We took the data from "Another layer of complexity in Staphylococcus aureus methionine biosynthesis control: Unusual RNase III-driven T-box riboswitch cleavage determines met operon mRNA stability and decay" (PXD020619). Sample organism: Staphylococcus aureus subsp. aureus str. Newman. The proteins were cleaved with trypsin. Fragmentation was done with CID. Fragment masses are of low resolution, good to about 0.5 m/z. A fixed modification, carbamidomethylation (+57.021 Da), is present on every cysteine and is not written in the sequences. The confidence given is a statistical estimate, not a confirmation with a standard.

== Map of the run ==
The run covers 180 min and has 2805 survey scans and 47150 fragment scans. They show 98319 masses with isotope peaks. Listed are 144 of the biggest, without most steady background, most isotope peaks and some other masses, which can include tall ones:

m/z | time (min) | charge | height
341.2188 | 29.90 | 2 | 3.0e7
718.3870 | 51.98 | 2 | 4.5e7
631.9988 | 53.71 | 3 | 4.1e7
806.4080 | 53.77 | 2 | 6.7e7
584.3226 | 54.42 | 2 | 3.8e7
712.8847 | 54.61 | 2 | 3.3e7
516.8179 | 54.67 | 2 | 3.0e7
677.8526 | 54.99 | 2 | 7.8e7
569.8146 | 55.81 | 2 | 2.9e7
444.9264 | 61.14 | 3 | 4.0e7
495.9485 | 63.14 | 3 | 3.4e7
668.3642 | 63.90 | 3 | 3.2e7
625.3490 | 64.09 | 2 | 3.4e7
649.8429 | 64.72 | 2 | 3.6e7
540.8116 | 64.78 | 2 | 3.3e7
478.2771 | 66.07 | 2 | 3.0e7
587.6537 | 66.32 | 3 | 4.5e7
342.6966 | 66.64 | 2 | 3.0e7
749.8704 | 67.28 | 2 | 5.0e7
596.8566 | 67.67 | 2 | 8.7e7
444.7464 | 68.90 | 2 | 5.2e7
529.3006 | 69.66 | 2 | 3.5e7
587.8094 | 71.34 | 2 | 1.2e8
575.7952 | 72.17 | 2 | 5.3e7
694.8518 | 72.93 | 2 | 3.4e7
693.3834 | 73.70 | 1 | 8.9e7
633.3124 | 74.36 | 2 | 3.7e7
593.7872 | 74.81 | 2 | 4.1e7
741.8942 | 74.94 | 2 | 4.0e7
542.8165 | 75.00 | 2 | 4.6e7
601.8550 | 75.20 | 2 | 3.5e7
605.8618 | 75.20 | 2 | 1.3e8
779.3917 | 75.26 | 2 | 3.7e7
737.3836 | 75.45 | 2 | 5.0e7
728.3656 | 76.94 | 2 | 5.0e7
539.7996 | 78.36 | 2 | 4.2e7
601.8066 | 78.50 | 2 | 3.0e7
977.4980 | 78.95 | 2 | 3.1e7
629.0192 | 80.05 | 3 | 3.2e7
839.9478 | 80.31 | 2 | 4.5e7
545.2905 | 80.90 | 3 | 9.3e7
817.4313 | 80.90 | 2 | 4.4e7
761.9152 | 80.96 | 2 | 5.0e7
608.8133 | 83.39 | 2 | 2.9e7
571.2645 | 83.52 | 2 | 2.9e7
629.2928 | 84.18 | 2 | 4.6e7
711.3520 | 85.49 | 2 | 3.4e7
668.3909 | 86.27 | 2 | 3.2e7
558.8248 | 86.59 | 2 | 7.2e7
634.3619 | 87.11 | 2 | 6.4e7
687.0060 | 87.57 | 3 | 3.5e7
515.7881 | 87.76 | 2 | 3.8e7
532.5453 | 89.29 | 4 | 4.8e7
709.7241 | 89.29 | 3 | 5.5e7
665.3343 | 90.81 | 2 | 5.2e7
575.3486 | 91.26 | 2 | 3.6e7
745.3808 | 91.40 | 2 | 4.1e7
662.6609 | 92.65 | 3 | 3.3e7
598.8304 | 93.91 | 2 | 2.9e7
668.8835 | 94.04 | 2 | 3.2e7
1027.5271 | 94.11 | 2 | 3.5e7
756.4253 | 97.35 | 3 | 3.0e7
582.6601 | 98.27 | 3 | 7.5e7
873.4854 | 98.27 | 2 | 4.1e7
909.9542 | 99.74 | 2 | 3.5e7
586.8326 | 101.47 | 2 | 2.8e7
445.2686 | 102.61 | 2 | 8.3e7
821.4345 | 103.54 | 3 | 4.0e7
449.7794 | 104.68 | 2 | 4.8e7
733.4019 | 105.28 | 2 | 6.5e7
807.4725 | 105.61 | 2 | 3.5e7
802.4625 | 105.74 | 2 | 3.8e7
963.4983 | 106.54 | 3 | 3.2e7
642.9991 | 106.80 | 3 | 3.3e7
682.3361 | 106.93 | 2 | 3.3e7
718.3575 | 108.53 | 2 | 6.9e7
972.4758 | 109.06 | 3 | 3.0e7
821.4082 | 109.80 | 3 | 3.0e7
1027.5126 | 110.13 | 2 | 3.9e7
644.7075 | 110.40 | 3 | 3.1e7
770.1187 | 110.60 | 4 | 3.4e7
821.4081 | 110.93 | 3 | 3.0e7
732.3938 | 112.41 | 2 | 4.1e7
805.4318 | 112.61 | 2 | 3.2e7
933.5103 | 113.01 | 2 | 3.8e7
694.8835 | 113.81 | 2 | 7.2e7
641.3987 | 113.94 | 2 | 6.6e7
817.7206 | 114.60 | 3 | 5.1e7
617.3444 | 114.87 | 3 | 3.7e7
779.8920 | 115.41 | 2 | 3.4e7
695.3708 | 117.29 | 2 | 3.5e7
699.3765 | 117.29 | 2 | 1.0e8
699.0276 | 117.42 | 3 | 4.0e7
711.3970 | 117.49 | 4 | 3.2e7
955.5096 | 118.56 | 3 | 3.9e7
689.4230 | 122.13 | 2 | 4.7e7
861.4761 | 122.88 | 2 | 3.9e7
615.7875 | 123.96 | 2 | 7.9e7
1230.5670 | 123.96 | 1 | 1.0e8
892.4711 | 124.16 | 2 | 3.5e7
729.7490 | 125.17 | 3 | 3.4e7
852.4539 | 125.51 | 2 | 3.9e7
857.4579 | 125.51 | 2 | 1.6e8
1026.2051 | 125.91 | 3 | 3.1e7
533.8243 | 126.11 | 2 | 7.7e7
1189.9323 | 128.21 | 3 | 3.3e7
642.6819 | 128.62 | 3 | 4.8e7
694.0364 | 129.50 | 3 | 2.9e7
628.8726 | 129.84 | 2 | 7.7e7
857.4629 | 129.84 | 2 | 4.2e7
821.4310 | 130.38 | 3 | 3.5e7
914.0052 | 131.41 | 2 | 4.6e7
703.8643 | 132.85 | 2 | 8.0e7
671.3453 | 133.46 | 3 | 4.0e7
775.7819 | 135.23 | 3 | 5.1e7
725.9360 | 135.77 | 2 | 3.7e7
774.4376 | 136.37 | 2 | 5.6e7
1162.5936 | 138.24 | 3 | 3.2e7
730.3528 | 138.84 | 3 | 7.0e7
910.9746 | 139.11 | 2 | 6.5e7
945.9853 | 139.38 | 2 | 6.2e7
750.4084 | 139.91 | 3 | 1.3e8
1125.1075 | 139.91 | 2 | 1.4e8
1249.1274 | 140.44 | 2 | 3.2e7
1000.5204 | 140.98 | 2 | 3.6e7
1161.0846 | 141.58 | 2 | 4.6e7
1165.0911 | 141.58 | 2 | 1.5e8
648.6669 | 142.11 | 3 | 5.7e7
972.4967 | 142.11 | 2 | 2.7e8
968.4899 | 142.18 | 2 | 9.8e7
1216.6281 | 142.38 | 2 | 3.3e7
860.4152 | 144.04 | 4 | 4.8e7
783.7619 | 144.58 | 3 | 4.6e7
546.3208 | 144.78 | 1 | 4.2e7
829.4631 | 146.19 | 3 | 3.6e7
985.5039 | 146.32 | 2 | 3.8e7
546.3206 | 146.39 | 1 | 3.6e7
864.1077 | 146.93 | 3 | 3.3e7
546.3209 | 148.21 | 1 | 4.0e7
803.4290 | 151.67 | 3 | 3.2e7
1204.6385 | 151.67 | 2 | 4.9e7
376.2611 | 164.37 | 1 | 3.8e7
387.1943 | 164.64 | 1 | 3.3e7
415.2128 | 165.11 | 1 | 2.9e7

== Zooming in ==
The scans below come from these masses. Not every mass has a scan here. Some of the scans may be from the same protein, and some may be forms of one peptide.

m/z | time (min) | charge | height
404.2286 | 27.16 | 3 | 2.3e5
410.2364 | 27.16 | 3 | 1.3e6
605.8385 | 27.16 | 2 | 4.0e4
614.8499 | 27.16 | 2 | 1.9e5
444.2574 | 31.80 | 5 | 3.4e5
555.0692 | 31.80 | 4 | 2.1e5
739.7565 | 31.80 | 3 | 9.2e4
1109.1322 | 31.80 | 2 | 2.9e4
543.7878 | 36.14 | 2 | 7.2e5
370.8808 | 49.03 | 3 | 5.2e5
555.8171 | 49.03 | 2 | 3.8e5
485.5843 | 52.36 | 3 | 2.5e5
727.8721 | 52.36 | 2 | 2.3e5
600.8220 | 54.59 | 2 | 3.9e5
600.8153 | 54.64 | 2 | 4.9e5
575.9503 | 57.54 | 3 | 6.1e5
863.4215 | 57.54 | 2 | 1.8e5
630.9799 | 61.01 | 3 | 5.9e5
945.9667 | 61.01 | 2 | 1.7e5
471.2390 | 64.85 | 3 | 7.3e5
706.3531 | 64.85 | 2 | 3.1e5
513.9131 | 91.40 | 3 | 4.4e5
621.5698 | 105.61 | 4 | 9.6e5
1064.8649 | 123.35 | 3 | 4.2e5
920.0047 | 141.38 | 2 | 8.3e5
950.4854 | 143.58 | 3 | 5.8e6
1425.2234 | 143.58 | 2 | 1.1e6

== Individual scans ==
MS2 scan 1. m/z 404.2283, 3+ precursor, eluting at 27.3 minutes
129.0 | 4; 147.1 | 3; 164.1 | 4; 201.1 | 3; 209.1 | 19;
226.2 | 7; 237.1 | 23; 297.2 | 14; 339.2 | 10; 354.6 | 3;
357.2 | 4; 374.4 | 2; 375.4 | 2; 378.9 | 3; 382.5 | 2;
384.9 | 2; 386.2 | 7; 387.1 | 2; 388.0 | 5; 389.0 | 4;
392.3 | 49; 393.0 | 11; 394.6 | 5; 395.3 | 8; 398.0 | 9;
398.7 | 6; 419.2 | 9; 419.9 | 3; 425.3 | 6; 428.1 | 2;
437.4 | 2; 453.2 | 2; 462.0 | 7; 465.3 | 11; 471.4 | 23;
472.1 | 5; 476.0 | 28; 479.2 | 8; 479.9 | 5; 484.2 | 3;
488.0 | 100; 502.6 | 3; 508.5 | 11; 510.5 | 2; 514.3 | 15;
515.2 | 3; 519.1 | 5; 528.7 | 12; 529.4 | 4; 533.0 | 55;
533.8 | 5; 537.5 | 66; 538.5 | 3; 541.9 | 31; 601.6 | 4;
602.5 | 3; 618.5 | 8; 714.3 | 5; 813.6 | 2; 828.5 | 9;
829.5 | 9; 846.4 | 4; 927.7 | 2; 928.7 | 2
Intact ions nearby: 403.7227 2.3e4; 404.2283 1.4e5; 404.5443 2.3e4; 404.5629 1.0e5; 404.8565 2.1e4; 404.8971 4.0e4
Fragment matches: 147.1 = y1; 374.4 = y3; 618.5 = y5; 488.0 = y8²⁺; 537.5 = y9²⁺; 237.1 = b2; 437.4 = b4; 297.2 = b5²⁺; 476.0 = b8²⁺; 533.0 = b9²⁺; 357.2 = y3-NH3; 209.1 = a2; 419.2 = b7²⁺ or b4-H2O; 479.2 = y8-NH3²⁺ or y8-H2O²⁺
Proposed peptide: HVAERPFLNK (0.99)
Source protein: Pyruvate oxidase (poxB, A0A0H3KIX5)

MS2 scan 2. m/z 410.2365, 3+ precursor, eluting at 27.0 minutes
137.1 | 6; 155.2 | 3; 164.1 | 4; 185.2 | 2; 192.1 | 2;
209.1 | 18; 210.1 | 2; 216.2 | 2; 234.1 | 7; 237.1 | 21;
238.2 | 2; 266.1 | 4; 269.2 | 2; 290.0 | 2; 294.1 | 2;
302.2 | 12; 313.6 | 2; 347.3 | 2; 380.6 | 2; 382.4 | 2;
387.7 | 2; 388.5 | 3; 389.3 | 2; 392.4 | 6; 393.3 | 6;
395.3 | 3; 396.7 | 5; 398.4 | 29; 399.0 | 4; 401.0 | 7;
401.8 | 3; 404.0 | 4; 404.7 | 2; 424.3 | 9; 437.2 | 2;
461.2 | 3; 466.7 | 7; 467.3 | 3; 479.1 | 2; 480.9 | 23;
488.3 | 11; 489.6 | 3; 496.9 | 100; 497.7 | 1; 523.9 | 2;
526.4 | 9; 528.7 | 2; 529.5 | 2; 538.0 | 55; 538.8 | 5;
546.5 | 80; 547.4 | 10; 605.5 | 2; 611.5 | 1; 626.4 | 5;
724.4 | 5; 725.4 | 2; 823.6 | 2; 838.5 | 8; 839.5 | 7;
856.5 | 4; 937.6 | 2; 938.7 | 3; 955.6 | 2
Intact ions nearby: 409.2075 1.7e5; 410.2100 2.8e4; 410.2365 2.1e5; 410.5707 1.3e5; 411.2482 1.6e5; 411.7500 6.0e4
Against scan 1, the neutral mass is about 18.02 Da heavier. Recurring here: that scan's b2 and b4. Shifted by that mass, divided by the ion's charge: scan 1's y8²⁺ to 496.9, y9²⁺ to 546.5.
Fragment matches: 155.2 = y1; 382.4 = y3; 626.4 = y5; 313.6 = y5²⁺; 396.7 = y6²⁺; 461.2 = y7²⁺; 496.9 = y8²⁺; 546.5 = y9²⁺; 237.1 = b2; 437.2 = b4; 302.2 = b5²⁺; 424.3 = b7²⁺; 480.9 = b8²⁺; 538.0 = b9²⁺; 137.1 = y1-H2O; 209.1 = a2
Proposed peptide: HVAER(+10)PFLNK(+8) (0.99)
Source protein: Pyruvate oxidase (poxB, A0A0H3KIX5)

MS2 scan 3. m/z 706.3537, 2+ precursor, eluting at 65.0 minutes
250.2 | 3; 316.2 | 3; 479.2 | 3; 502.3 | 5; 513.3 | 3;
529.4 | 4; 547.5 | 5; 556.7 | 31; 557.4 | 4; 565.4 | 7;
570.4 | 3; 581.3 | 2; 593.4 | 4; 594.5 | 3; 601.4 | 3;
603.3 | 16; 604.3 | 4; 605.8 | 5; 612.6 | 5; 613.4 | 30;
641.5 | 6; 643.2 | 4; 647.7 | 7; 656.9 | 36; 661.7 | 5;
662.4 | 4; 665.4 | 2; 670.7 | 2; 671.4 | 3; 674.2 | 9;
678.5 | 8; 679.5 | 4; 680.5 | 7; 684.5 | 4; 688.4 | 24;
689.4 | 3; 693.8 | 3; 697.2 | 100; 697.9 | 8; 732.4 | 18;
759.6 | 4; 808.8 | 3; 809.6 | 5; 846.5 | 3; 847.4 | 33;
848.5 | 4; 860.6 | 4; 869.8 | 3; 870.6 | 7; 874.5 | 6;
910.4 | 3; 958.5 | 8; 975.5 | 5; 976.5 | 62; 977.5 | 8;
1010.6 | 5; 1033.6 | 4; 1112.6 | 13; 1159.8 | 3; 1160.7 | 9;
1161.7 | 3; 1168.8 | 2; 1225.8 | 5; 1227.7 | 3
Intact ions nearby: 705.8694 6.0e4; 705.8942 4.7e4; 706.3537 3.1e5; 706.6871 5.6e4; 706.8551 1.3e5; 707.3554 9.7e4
Fragment matches: 316.2 = y2; 502.3 = y3; 603.3 = y4; 732.4 = y5; 847.4 = y6; 976.5 = y7; 1112.6 = y8; 556.7 = y8²⁺; 1225.8 = y9; 613.4 = y9²⁺; 656.9 = y10²⁺; 565.4 = b5; 680.5 = b6; 809.6 = b7; 910.4 = b8; 1227.7 = b10; 958.5 = y7-H2O; 662.4 = b6-H2O; 697.2 = parent-H2O²⁺; 604.3 = y4 13C; 848.5 = y6 13C; 977.5 = y7 13C
Proposed peptide: VSLK(+8)EDETWMR(+10) (0.99)
Source protein: Haloacid dehalogenase-like hydrolase (NWMN_2054, A0A0H3K9Q4)

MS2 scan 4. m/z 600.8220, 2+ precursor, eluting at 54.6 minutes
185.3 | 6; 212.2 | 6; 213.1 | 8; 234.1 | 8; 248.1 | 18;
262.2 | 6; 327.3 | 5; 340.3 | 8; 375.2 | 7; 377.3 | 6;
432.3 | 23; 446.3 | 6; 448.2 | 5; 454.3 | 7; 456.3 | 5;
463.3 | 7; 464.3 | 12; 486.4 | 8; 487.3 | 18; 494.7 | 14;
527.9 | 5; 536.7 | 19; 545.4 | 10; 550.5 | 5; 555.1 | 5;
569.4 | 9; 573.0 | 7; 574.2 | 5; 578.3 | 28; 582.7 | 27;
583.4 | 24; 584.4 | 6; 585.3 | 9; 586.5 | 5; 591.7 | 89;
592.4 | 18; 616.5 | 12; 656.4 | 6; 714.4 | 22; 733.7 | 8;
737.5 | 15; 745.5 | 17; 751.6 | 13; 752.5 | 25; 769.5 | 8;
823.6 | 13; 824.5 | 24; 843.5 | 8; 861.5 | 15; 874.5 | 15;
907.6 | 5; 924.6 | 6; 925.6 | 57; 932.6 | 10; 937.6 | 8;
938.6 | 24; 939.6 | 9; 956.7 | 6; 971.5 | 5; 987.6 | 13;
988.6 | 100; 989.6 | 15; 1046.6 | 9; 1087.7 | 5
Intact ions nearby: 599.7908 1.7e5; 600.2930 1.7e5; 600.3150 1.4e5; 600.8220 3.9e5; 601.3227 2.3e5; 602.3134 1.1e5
Fragment matches: 212.2 = y2; 375.2 = y3; 432.3 = y4; 545.4 = y5; 616.5 = y6; 745.5 = y7; 874.5 = y8; 988.6 = y9; 494.7 = y9²⁺; 1087.7 = y10; 213.1 = b2; 327.3 = b3; 456.3 = b4; 585.3 = b5; 656.4 = b6; 769.5 = b7; 989.6 = b9; 1046.6 = b10; 751.6 = b7-H2O; 752.5 = b7-NH3; 185.3 = a2; 591.7 = parent-H2O²⁺
Proposed peptide: IVNEEALGYGK(+8) (0.99)
Source protein: Pyruvate oxidase (poxB, A0A0H3KIX5)

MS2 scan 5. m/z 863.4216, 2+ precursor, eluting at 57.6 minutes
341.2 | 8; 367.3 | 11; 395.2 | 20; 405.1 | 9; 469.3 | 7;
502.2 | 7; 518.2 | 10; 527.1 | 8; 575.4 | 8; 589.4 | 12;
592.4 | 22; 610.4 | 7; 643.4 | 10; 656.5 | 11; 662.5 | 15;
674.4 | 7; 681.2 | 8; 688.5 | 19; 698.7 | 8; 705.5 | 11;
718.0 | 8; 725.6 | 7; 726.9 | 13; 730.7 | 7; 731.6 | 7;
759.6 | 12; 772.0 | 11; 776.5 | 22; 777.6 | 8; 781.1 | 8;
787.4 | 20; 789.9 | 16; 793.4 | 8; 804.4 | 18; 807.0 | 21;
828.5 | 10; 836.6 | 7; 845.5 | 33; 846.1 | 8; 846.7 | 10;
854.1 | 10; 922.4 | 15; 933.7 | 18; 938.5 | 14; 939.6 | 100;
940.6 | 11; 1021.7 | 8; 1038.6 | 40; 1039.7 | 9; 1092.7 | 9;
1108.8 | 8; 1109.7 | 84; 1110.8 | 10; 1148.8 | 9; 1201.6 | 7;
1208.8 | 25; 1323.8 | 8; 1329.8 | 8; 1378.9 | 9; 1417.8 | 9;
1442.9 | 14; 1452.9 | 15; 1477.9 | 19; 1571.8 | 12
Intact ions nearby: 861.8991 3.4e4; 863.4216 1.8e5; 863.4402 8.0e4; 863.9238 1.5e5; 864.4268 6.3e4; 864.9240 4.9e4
Fragment matches: 662.5 = y5; 776.5 = y6; 939.6 = y7; 1038.6 = y8; 1109.7 = y9; 1208.8 = y10; 1323.8 = y11; 1452.9 = y12; 726.9 = y12²⁺; 807.0 = y13²⁺; 518.2 = b4; 688.5 = b6; 787.4 = b7; 1201.6 = b10; 1329.8 = b11; 1442.9 = b12; 1571.8 = b13; 1092.7 = y9-NH3; 718.0 = y12-H2O²⁺; 589.4 = a5; 777.6 = y6 13C; 940.6 = y7 13C; 1039.7 = y8 13C; 1110.8 = y9 13C
Proposed peptide: LCEDVAVYNHQIEK(+8) (0.99)
Source protein: Pyruvate oxidase (poxB, A0A0H3KIX5)

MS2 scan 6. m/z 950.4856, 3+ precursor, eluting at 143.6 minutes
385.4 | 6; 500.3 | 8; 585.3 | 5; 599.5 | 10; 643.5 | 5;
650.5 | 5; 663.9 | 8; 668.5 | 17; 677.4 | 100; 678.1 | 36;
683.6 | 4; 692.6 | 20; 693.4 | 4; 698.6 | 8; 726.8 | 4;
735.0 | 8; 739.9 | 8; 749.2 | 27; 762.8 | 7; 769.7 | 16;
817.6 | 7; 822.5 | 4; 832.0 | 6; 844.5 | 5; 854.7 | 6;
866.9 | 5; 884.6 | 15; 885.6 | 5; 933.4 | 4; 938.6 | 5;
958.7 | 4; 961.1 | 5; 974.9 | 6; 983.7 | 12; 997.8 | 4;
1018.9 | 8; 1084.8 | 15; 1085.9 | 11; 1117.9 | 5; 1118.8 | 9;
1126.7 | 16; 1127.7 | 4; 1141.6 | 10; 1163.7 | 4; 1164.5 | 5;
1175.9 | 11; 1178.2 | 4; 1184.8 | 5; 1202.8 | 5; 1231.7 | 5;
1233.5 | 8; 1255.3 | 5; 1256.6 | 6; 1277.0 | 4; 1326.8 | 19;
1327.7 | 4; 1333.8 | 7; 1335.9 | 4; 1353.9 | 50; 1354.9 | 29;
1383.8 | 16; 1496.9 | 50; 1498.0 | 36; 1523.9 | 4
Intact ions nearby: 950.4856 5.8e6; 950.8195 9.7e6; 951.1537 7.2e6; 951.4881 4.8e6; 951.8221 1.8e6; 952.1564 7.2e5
Fragment matches: 385.4 = y3; 500.3 = y4; 599.5 = y5; 698.6 = y6; 769.7 = y7; 884.6 = y8; 997.8 = y9; 1084.8 = y10; 1353.9 = y13; 677.4 = y13²⁺; 1523.9 = y15; 762.8 = y15²⁺; 1163.7 = b10; 1326.8 = b11; 663.9 = b11²⁺; 1383.8 = b12; 692.6 = b12²⁺; 1496.9 = b13; 749.2 = b13²⁺; 983.7 = b18²⁺; 1175.9 = b22²⁺; 739.9 = b13-H2O²⁺; 668.5 = b6-NH3 or y13-H2O²⁺; 1085.9 = y10 13C; 1327.7 = b11 13C; 1354.9 = y13 13C; 1498.0 = b13 13C
Proposed peptide: ALQAWDIDHLYGIPGDSIDAVVDSLR(+10) (0.99)
Source protein: Pyruvate oxidase (poxB, A0A0H3KIX5)

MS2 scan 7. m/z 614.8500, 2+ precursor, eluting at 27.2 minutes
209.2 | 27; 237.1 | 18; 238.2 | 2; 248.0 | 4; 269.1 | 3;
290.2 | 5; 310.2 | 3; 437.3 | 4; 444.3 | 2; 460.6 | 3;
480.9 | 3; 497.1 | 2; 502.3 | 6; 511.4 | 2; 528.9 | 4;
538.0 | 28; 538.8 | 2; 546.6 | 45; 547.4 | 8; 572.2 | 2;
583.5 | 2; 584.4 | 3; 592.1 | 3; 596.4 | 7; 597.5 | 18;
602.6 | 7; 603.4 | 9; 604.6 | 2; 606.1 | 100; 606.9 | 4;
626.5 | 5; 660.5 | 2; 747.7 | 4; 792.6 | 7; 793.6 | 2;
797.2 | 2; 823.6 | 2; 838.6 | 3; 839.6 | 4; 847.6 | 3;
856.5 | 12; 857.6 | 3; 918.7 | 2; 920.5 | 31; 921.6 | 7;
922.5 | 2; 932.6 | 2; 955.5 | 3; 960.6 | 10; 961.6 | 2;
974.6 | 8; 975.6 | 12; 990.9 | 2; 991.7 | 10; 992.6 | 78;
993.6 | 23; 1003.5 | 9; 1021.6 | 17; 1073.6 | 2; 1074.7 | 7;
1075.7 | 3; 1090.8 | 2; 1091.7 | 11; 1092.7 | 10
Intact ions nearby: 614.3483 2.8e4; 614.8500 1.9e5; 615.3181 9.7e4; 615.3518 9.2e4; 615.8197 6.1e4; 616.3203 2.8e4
The same neutral mass as scan 2, in a different charge state and at about the same time. Shared peaks include that scan's b2, b4, y5 and y9²⁺.
Fragment matches: 269.1 = y2; 626.5 = y5; 792.6 = y6; 992.6 = y8; 1091.7 = y9; 546.6 = y9²⁺; 237.1 = b2; 437.3 = b4; 603.4 = b5; 847.6 = b7; 960.6 = b8; 511.4 = y4-H2O; 974.6 = y8-H2O; 975.6 = y8-NH3; 1073.6 = y9-H2O; 290.2 = b3-H2O; 209.2 = a2; 606.1 = parent-H2O²⁺; 604.6 = b5 13C; 793.6 = y6 13C; 961.6 = b8 13C; 993.6 = y8 13C
Proposed peptide: HVAER(+10)PFLNK(+8) (0.99)
Source protein: Pyruvate oxidase (poxB, A0A0H3KIX5)

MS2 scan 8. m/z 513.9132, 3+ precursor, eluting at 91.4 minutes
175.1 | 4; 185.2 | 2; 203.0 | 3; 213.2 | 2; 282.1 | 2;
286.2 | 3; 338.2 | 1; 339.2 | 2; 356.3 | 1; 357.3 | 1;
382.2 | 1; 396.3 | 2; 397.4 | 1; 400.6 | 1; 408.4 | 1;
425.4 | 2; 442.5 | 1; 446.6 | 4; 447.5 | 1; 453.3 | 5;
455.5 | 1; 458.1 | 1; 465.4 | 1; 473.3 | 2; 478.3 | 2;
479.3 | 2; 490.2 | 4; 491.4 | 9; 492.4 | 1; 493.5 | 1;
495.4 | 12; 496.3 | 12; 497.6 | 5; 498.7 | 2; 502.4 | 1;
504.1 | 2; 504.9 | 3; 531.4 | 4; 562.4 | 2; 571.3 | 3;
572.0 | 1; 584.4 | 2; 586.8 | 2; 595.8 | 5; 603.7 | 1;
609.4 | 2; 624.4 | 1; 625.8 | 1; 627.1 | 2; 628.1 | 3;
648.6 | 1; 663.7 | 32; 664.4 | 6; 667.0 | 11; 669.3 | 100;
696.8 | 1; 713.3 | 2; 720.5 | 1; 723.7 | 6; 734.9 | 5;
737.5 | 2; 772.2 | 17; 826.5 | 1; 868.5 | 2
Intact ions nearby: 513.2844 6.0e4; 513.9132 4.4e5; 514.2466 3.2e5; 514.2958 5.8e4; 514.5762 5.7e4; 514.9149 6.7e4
Fragment matches: 286.2 = y2; 531.4 = y9²⁺; 595.8 = y10²⁺; 669.3 = y11²⁺; 734.9 = y12²⁺; 203.0 = b2; 479.3 = b4; 628.1 = b11²⁺; 175.1 = a2
Proposed peptide: AMFEFGHYTVAMK(+8) (0.99)
Source protein: Haloacid dehalogenase-like hydrolase (NWMN_2054, A0A0H3K9Q4)

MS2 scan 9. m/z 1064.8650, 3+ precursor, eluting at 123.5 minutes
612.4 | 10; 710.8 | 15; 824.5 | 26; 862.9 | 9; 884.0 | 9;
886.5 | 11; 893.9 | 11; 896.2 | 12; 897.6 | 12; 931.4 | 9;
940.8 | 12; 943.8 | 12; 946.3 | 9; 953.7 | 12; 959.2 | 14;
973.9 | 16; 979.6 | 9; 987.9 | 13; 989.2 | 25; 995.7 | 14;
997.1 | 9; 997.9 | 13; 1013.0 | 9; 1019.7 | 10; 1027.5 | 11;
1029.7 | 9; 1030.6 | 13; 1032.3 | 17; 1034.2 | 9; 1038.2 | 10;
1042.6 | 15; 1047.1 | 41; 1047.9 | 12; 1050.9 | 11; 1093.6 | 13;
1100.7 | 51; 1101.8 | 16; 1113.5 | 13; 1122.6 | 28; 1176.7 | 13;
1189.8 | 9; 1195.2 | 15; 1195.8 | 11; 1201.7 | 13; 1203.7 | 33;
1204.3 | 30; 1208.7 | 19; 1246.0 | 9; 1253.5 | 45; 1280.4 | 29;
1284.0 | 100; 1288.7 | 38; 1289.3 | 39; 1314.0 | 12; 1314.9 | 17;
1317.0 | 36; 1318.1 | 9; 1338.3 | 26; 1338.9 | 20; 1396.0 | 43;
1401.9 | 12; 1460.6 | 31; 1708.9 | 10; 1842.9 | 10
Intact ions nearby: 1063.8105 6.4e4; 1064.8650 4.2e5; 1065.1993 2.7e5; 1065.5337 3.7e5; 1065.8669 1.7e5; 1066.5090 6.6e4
Fragment matches: 612.4 = y5; 824.5 = y7; 953.7 = y8; 1100.7 = y9; 1203.7 = y20²⁺; 1253.5 = y21²⁺; 1288.7 = y22²⁺; 1338.3 = y23²⁺; 1396.0 = y24²⁺; 1460.6 = y25²⁺; 973.9 = y25³⁺; 1201.7 = b10; 940.8 = b16²⁺; 1047.1 = b18²⁺; 1038.2 = b18-H2O²⁺; 1101.8 = y9 13C
Proposed peptide: LCEDVAVYNHQIEK(+8)GDNVFEIVNEAIR(+10) (0.99)
Source protein: Pyruvate oxidase (poxB, A0A0H3KIX5)

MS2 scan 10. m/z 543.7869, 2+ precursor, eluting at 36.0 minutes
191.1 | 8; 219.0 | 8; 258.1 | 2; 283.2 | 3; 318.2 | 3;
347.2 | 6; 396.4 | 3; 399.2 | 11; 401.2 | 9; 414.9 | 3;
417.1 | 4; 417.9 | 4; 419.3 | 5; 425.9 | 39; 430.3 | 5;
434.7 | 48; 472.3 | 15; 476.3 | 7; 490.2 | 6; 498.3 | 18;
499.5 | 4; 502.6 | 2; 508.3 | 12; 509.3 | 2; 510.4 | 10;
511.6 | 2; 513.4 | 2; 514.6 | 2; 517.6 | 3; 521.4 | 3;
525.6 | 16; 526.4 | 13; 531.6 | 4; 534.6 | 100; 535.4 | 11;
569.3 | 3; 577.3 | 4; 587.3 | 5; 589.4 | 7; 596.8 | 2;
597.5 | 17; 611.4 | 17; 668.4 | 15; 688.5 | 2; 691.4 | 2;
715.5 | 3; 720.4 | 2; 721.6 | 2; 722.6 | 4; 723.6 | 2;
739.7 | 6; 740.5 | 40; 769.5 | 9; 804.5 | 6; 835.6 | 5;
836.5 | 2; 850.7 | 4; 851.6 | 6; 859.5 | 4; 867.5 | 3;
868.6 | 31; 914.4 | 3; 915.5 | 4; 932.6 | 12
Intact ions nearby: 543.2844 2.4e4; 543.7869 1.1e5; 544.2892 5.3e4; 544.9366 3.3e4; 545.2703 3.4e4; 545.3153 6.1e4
Fragment matches: 283.2 = y2; 396.4 = y3; 510.4 = y4; 611.4 = y5; 740.5 = y6; 868.6 = y7; 434.7 = y7²⁺; 508.3 = y8²⁺; 347.2 = b3; 476.3 = b4; 577.3 = b5; 691.4 = b6; 804.5 = b7; 932.6 = b8; 722.6 = y6-H2O; 851.6 = y7-NH3; 425.9 = y7-H2O²⁺; 915.5 = b8-NH3; 534.6 = parent-H2O²⁺
Proposed peptide: AFQETNLQK(+8) (0.99)
Source protein: Pyruvate oxidase (poxB, A0A0H3KIX5)

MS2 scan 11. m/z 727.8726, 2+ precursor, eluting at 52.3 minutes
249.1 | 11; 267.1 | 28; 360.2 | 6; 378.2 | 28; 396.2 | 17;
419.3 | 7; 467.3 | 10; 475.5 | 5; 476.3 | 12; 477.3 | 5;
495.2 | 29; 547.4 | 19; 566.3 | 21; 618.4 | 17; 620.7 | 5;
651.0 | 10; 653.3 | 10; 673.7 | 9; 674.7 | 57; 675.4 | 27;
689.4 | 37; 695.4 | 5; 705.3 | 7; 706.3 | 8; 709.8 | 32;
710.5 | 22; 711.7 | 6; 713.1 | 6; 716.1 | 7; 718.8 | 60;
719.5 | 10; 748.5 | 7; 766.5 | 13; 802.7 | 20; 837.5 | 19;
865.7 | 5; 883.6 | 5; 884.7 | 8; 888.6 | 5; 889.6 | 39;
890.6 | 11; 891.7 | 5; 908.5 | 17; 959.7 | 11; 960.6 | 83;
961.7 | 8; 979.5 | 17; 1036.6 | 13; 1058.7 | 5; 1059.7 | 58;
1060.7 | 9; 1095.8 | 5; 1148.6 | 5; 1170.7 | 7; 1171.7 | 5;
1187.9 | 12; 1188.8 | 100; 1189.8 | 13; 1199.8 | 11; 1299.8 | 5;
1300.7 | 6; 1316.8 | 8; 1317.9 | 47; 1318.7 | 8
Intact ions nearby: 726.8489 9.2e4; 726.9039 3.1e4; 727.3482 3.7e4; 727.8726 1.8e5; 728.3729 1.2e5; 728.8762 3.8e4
Fragment matches: 419.3 = y3; 476.3 = y4; 547.4 = y5; 618.4 = y6; 689.4 = y7; 802.7 = y8; 889.6 = y9; 960.6 = y10; 1059.7 = y11; 1188.8 = y12; 1317.9 = y13; 267.1 = b2; 396.2 = b3; 495.2 = b4; 566.3 = b5; 653.3 = b6; 766.5 = b7; 837.5 = b8; 908.5 = b9; 979.5 = b10; 1036.6 = b11; 1199.8 = b12; 1170.7 = y12-H2O; 1299.8 = y13-H2O; 249.1 = b2-H2O; 378.2 = b3-H2O; 748.5 = b7-H2O; 467.3 = a4; 718.8 = parent-H2O²⁺; 890.6 = y9 13C; 1060.7 = y11 13C; 1189.8 = y12 13C; 1318.7 = y13 13C
Proposed peptide: HEEVASLAAAGYTK(+8) (0.99)
Source protein: Pyruvate oxidase (poxB, A0A0H3KIX5)

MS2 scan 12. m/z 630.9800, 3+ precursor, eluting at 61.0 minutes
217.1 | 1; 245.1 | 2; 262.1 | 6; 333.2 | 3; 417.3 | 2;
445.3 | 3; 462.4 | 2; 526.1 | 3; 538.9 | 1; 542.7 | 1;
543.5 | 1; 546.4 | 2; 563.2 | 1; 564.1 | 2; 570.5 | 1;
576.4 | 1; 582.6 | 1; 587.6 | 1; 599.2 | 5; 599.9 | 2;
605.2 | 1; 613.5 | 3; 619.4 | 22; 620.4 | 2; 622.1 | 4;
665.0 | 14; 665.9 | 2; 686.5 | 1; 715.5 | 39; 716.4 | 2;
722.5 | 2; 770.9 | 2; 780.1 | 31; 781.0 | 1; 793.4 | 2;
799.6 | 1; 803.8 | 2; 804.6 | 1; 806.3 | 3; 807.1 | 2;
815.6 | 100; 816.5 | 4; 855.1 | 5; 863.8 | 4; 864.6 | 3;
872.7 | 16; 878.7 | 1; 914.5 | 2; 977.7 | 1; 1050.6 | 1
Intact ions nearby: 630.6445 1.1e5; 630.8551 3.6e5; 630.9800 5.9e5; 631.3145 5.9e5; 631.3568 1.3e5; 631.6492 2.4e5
Fragment matches: 619.4 = y6; 599.2 = y11²⁺; 665.0 = y12²⁺; 715.5 = y13²⁺; 780.1 = y14²⁺; 815.6 = y15²⁺; 872.7 = y16²⁺; 262.1 = b2; 333.2 = b3; 462.4 = b4; 770.9 = y14-H2O²⁺; 445.3 = b4-NH3; 620.4 = y6 13C
Proposed peptide: FNAETMAYQTDK(+8)GTGIK(+8) (0.99)
Source protein: Haloacid dehalogenase-like hydrolase (NWMN_2054, A0A0H3K9Q4)

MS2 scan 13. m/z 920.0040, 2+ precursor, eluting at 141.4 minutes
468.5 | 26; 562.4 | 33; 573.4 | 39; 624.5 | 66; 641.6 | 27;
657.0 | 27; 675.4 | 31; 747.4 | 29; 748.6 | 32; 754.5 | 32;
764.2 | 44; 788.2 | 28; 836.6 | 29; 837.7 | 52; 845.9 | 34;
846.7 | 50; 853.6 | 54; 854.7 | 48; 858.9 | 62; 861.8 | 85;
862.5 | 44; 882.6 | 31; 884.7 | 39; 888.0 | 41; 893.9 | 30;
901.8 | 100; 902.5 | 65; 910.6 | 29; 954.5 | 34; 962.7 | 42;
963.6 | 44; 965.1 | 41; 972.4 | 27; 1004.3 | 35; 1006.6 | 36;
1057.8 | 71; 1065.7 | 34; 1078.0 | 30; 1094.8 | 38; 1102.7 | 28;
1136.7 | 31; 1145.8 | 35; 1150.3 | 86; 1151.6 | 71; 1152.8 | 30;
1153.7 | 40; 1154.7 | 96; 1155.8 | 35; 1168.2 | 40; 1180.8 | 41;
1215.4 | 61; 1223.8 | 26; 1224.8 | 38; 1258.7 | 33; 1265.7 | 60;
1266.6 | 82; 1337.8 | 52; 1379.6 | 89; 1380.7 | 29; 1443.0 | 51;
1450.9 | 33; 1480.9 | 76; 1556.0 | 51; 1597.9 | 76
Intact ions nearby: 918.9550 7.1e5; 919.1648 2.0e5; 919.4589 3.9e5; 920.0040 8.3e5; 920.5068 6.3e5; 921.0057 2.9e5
Fragment matches: 624.5 = y5; 1094.8 = y9; 1223.8 = y10; 1337.8 = y11; 1450.9 = y12; 1597.9 = y13; 1102.7 = b9; 1443.0 = b12; 1556.0 = b13; 972.4 = b8-NH3
Proposed peptide: IQFLNEEDLINLIK(+8)E (0.99)
Source protein: Phage exonuclease (NWMN_1922, A0A0H3K9M8)

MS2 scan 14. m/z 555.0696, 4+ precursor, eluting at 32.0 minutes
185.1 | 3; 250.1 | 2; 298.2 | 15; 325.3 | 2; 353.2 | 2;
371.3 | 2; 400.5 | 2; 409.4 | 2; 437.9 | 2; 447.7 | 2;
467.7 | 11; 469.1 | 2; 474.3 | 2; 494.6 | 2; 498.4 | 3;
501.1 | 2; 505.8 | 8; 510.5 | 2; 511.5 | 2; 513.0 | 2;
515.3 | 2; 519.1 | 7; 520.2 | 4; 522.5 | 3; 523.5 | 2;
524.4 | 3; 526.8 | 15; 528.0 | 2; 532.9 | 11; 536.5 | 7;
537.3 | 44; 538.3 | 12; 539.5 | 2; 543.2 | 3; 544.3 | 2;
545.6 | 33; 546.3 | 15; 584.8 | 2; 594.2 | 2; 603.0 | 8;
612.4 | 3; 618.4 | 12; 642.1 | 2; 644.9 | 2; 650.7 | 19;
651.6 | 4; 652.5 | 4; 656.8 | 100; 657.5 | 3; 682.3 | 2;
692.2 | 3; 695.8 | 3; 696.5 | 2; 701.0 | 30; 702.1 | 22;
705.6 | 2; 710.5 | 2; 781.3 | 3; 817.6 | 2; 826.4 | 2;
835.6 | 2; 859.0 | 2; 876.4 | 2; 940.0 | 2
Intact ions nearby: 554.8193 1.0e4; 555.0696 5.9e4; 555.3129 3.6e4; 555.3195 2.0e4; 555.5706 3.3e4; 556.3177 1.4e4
Fragment matches: 537.3 = y5; 545.6 = y10²⁺; 603.0 = y11²⁺; 701.0 = y13²⁺; 467.7 = y13³⁺; 876.4 = y16²⁺; 618.4 = y17³⁺; 656.8 = y18³⁺; 250.1 = b2; 538.3 = y5 13C
Proposed peptide: IK(+8)DTTNK(+8)PVDTSR(+10)PTVVSPK(+8) (0.99)
Source protein: Pyruvate oxidase (poxB, A0A0H3KIX5)

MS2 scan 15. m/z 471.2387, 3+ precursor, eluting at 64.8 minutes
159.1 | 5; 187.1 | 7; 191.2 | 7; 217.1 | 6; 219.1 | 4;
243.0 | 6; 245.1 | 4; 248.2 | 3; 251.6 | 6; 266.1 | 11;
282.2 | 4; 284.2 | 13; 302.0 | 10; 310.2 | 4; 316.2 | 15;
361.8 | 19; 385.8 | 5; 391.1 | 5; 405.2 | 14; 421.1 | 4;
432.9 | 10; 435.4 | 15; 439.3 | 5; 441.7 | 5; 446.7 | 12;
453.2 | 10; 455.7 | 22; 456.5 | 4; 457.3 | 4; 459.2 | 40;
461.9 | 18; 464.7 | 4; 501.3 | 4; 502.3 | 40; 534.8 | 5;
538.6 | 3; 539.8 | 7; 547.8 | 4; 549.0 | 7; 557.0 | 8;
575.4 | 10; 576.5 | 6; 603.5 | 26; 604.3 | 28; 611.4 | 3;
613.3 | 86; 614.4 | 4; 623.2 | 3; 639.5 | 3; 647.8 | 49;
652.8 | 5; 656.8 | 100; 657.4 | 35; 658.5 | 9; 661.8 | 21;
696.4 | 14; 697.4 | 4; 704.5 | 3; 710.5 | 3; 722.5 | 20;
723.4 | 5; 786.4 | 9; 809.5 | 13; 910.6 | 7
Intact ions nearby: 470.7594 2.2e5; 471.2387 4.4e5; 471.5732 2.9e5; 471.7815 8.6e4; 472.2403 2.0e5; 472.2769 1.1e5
The same neutral mass as scan 3, at another charge and at about the same time. Recurring here: scan 3's b7, b8, y2, y3, y4, y8²⁺, y9²⁺ and y10²⁺.
Fragment matches: 316.2 = y2; 502.3 = y3; 603.5 = y4; 557.0 = y8²⁺; 613.3 = y9²⁺; 656.8 = y10²⁺; 187.1 = b2; 809.5 = b7; 405.2 = b7²⁺; 910.6 = b8; 455.7 = b8²⁺; 549.0 = b9²⁺; 604.3 = y9-H2O²⁺
Proposed peptide: VSLK(+8)EDETWMR(+10) (0.99)
Source protein: Haloacid dehalogenase-like hydrolase (NWMN_2054, A0A0H3K9Q4)

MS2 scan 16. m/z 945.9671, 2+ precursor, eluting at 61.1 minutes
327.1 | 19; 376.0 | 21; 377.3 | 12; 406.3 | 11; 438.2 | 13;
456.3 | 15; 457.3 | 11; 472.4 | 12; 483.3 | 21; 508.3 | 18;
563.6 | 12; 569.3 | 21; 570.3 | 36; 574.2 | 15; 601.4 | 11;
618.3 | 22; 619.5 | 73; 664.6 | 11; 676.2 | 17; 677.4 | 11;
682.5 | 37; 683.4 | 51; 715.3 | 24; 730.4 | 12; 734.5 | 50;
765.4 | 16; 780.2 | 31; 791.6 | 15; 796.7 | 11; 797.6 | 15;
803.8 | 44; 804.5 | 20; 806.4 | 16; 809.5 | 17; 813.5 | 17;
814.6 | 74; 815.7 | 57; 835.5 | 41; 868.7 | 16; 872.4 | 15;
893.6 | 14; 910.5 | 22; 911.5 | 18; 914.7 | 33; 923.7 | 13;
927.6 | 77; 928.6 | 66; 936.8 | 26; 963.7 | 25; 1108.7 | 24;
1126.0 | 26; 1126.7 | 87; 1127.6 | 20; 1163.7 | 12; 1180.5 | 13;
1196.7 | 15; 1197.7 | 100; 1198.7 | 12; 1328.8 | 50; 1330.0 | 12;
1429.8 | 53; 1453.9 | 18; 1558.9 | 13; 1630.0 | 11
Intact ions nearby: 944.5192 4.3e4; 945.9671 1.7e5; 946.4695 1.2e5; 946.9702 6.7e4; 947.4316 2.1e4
The same neutral mass as scan 12, in a different charge state and at about the same time. Shared peaks include scan 12's y6, y14²⁺ and y16²⁺.
Fragment matches: 483.3 = y5; 619.5 = y6; 734.5 = y7; 835.5 = y8; 963.7 = y9; 1126.7 = y10; 1197.7 = y11; 1328.8 = y12; 1429.8 = y13; 1558.9 = y14; 780.2 = y14²⁺; 872.4 = y16²⁺; 765.4 = b7; 601.4 = y6-H2O; 676.2 = b6-H2O; 910.5 = b8-H2O; 1127.6 = y10 13C; 1198.7 = y11 13C; 1330.0 = y12 13C
Proposed peptide: FNAETMAYQTDK(+8)GTGIK(+8) (0.99)
Source protein: Haloacid dehalogenase-like hydrolase (NWMN_2054, A0A0H3K9Q4)

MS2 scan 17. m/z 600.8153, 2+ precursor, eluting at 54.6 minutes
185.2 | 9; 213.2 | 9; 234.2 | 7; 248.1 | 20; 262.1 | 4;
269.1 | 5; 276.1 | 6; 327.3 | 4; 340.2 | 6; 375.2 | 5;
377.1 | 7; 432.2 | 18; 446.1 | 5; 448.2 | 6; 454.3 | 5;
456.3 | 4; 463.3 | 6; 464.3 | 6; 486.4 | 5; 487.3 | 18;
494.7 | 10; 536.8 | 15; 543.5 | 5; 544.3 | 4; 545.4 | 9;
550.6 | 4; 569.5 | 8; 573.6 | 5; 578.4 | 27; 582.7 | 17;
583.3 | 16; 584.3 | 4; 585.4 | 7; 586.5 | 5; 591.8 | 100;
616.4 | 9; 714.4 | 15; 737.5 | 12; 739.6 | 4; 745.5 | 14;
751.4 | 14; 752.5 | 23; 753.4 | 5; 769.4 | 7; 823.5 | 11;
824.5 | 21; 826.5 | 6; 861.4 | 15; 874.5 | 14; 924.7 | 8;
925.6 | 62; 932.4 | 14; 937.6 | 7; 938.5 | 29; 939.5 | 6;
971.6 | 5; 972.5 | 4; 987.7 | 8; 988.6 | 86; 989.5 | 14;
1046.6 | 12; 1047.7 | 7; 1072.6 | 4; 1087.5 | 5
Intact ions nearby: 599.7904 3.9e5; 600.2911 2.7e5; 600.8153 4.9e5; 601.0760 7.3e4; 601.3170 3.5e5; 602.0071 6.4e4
The same precursor as scan 4 and at about the same time. Shared peaks include scan 4's y4, y5, y6, y7, y8, y9, y9²⁺ and y10.
Fragment matches: 375.2 = y3; 432.2 = y4; 545.4 = y5; 616.4 = y6; 745.5 = y7; 874.5 = y8; 988.6 = y9; 494.7 = y9²⁺; 1087.5 = y10; 213.2 = b2; 327.3 = b3; 456.3 = b4; 585.4 = b5; 769.4 = b7; 826.5 = b8; 989.5 = b9; 1046.6 = b10; 751.4 = b7-H2O; 752.5 = b7-NH3; 185.2 = a2; 591.8 = parent-H2O²⁺; 753.4 = b7-NH3 13C; 1047.7 = b10 13C
Proposed peptide: IVNEEALGYGK(+8) (0.90)
Source protein: Pyruvate oxidase (poxB, A0A0H3KIX5)

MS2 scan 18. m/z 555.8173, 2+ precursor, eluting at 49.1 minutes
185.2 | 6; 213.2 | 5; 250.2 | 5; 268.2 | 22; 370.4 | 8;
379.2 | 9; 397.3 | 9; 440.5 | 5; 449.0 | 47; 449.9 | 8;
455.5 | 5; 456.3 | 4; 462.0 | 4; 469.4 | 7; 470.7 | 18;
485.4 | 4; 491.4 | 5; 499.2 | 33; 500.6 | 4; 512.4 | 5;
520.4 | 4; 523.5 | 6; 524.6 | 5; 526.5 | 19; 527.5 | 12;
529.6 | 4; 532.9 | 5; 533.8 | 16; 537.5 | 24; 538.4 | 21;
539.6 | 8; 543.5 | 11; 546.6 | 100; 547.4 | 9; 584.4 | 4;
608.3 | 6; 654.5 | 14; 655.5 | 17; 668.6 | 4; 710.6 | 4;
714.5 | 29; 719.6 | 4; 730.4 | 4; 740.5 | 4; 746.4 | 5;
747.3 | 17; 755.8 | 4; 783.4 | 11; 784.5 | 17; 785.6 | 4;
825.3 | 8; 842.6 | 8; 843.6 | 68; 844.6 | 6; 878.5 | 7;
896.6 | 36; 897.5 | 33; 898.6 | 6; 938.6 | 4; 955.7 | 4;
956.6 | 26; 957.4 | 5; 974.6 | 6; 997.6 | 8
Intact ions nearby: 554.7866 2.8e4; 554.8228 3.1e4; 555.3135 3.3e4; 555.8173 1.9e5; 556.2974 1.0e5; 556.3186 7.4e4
Fragment matches: 397.3 = y3; 512.4 = y4; 896.6 = y7; 449.0 = y7²⁺; 997.6 = y8; 499.2 = y8²⁺; 714.5 = b6; 843.6 = b7; 956.6 = b8; 250.2 = y2-H2O; 379.2 = y3-H2O; 878.5 = y7-H2O; 938.6 = b8-H2O; 268.2 = b3-H2O or y2; 546.6 = parent-H2O²⁺; 844.6 = b7 13C
Proposed peptide: ITAFR(+10)DELK(+8) (0.99)
Source protein: Haloacid dehalogenase-like hydrolase (NWMN_2054, A0A0H3K9Q4)

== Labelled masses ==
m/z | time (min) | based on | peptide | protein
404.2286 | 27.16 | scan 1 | HVAERPFLNK | poxB
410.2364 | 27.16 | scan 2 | HVAER(+10)PFLNK(+8) | poxB
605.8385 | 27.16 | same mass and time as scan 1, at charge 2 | HVAERPFLNK | poxB
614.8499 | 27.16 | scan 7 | HVAER(+10)PFLNK(+8) | poxB
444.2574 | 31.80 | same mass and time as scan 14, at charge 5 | IK(+8)DTTNK(+8)PVDTSR(+10)PTVVSPK(+8) | poxB
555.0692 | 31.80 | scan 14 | IK(+8)DTTNK(+8)PVDTSR(+10)PTVVSPK(+8) | poxB
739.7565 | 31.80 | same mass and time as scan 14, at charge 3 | IK(+8)DTTNK(+8)PVDTSR(+10)PTVVSPK(+8) | poxB
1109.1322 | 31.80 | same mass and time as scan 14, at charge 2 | IK(+8)DTTNK(+8)PVDTSR(+10)PTVVSPK(+8) | poxB
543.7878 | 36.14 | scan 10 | AFQETNLQK(+8) | poxB
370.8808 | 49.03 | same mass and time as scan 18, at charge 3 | ITAFR(+10)DELK(+8) | Haloacid dehalogenase-like hydrolase (A0A0H3K9Q4)
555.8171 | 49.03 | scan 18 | ITAFR(+10)DELK(+8) | Haloacid dehalogenase-like hydrolase (A0A0H3K9Q4)
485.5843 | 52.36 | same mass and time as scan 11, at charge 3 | HEEVASLAAAGYTK(+8) | poxB
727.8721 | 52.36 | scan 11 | HEEVASLAAAGYTK(+8) | poxB
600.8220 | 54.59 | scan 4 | IVNEEALGYGK(+8) | poxB
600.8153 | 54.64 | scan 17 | IVNEEALGYGK(+8) | poxB
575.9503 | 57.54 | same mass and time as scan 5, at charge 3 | LCEDVAVYNHQIEK(+8) | poxB
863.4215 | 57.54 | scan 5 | LCEDVAVYNHQIEK(+8) | poxB
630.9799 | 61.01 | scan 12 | FNAETMAYQTDK(+8)GTGIK(+8) | Haloacid dehalogenase-like hydrolase (A0A0H3K9Q4)
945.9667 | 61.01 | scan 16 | FNAETMAYQTDK(+8)GTGIK(+8) | Haloacid dehalogenase-like hydrolase (A0A0H3K9Q4)
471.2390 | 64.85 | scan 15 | VSLK(+8)EDETWMR(+10) | Haloacid dehalogenase-like hydrolase (A0A0H3K9Q4)
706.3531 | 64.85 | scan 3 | VSLK(+8)EDETWMR(+10) | Haloacid dehalogenase-like hydrolase (A0A0H3K9Q4)
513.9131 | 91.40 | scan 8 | AMFEFGHYTVAMK(+8) | Haloacid dehalogenase-like hydrolase (A0A0H3K9Q4)
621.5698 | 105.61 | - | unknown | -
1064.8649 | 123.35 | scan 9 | LCEDVAVYNHQIEK(+8)GDNVFEIVNEAIR(+10) | poxB
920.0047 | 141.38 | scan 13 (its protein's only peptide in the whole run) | IQFLNEEDLINLIK(+8)E | Phage exonuclease (A0A0H3K9M8) (rests on one peptide)
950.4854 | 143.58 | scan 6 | ALQAWDIDHLYGIPGDSIDAVVDSLR(+10) | poxB
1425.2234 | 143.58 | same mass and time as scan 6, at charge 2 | ALQAWDIDHLYGIPGDSIDAVVDSLR(+10) | poxB

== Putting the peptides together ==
- Scans 1, 2, 4, 5, 6, 7, 9, 10, 11, 14 and 17: 8 peptides of Pyruvate oxidase (poxB, A0A0H3KIX5). These scans cover residues 13-38, 51-64, 113-148, 170-189, 328-337 and 541-551 of its 579 residues.
- Scans 3, 8, 12, 15, 16 and 18: 4 peptides of Haloacid dehalogenase-like hydrolase (NWMN_2054, A0A0H3K9Q4). These scans cover residues 113-123, 175-183, 199-215 and 239-251 of its 285 residues.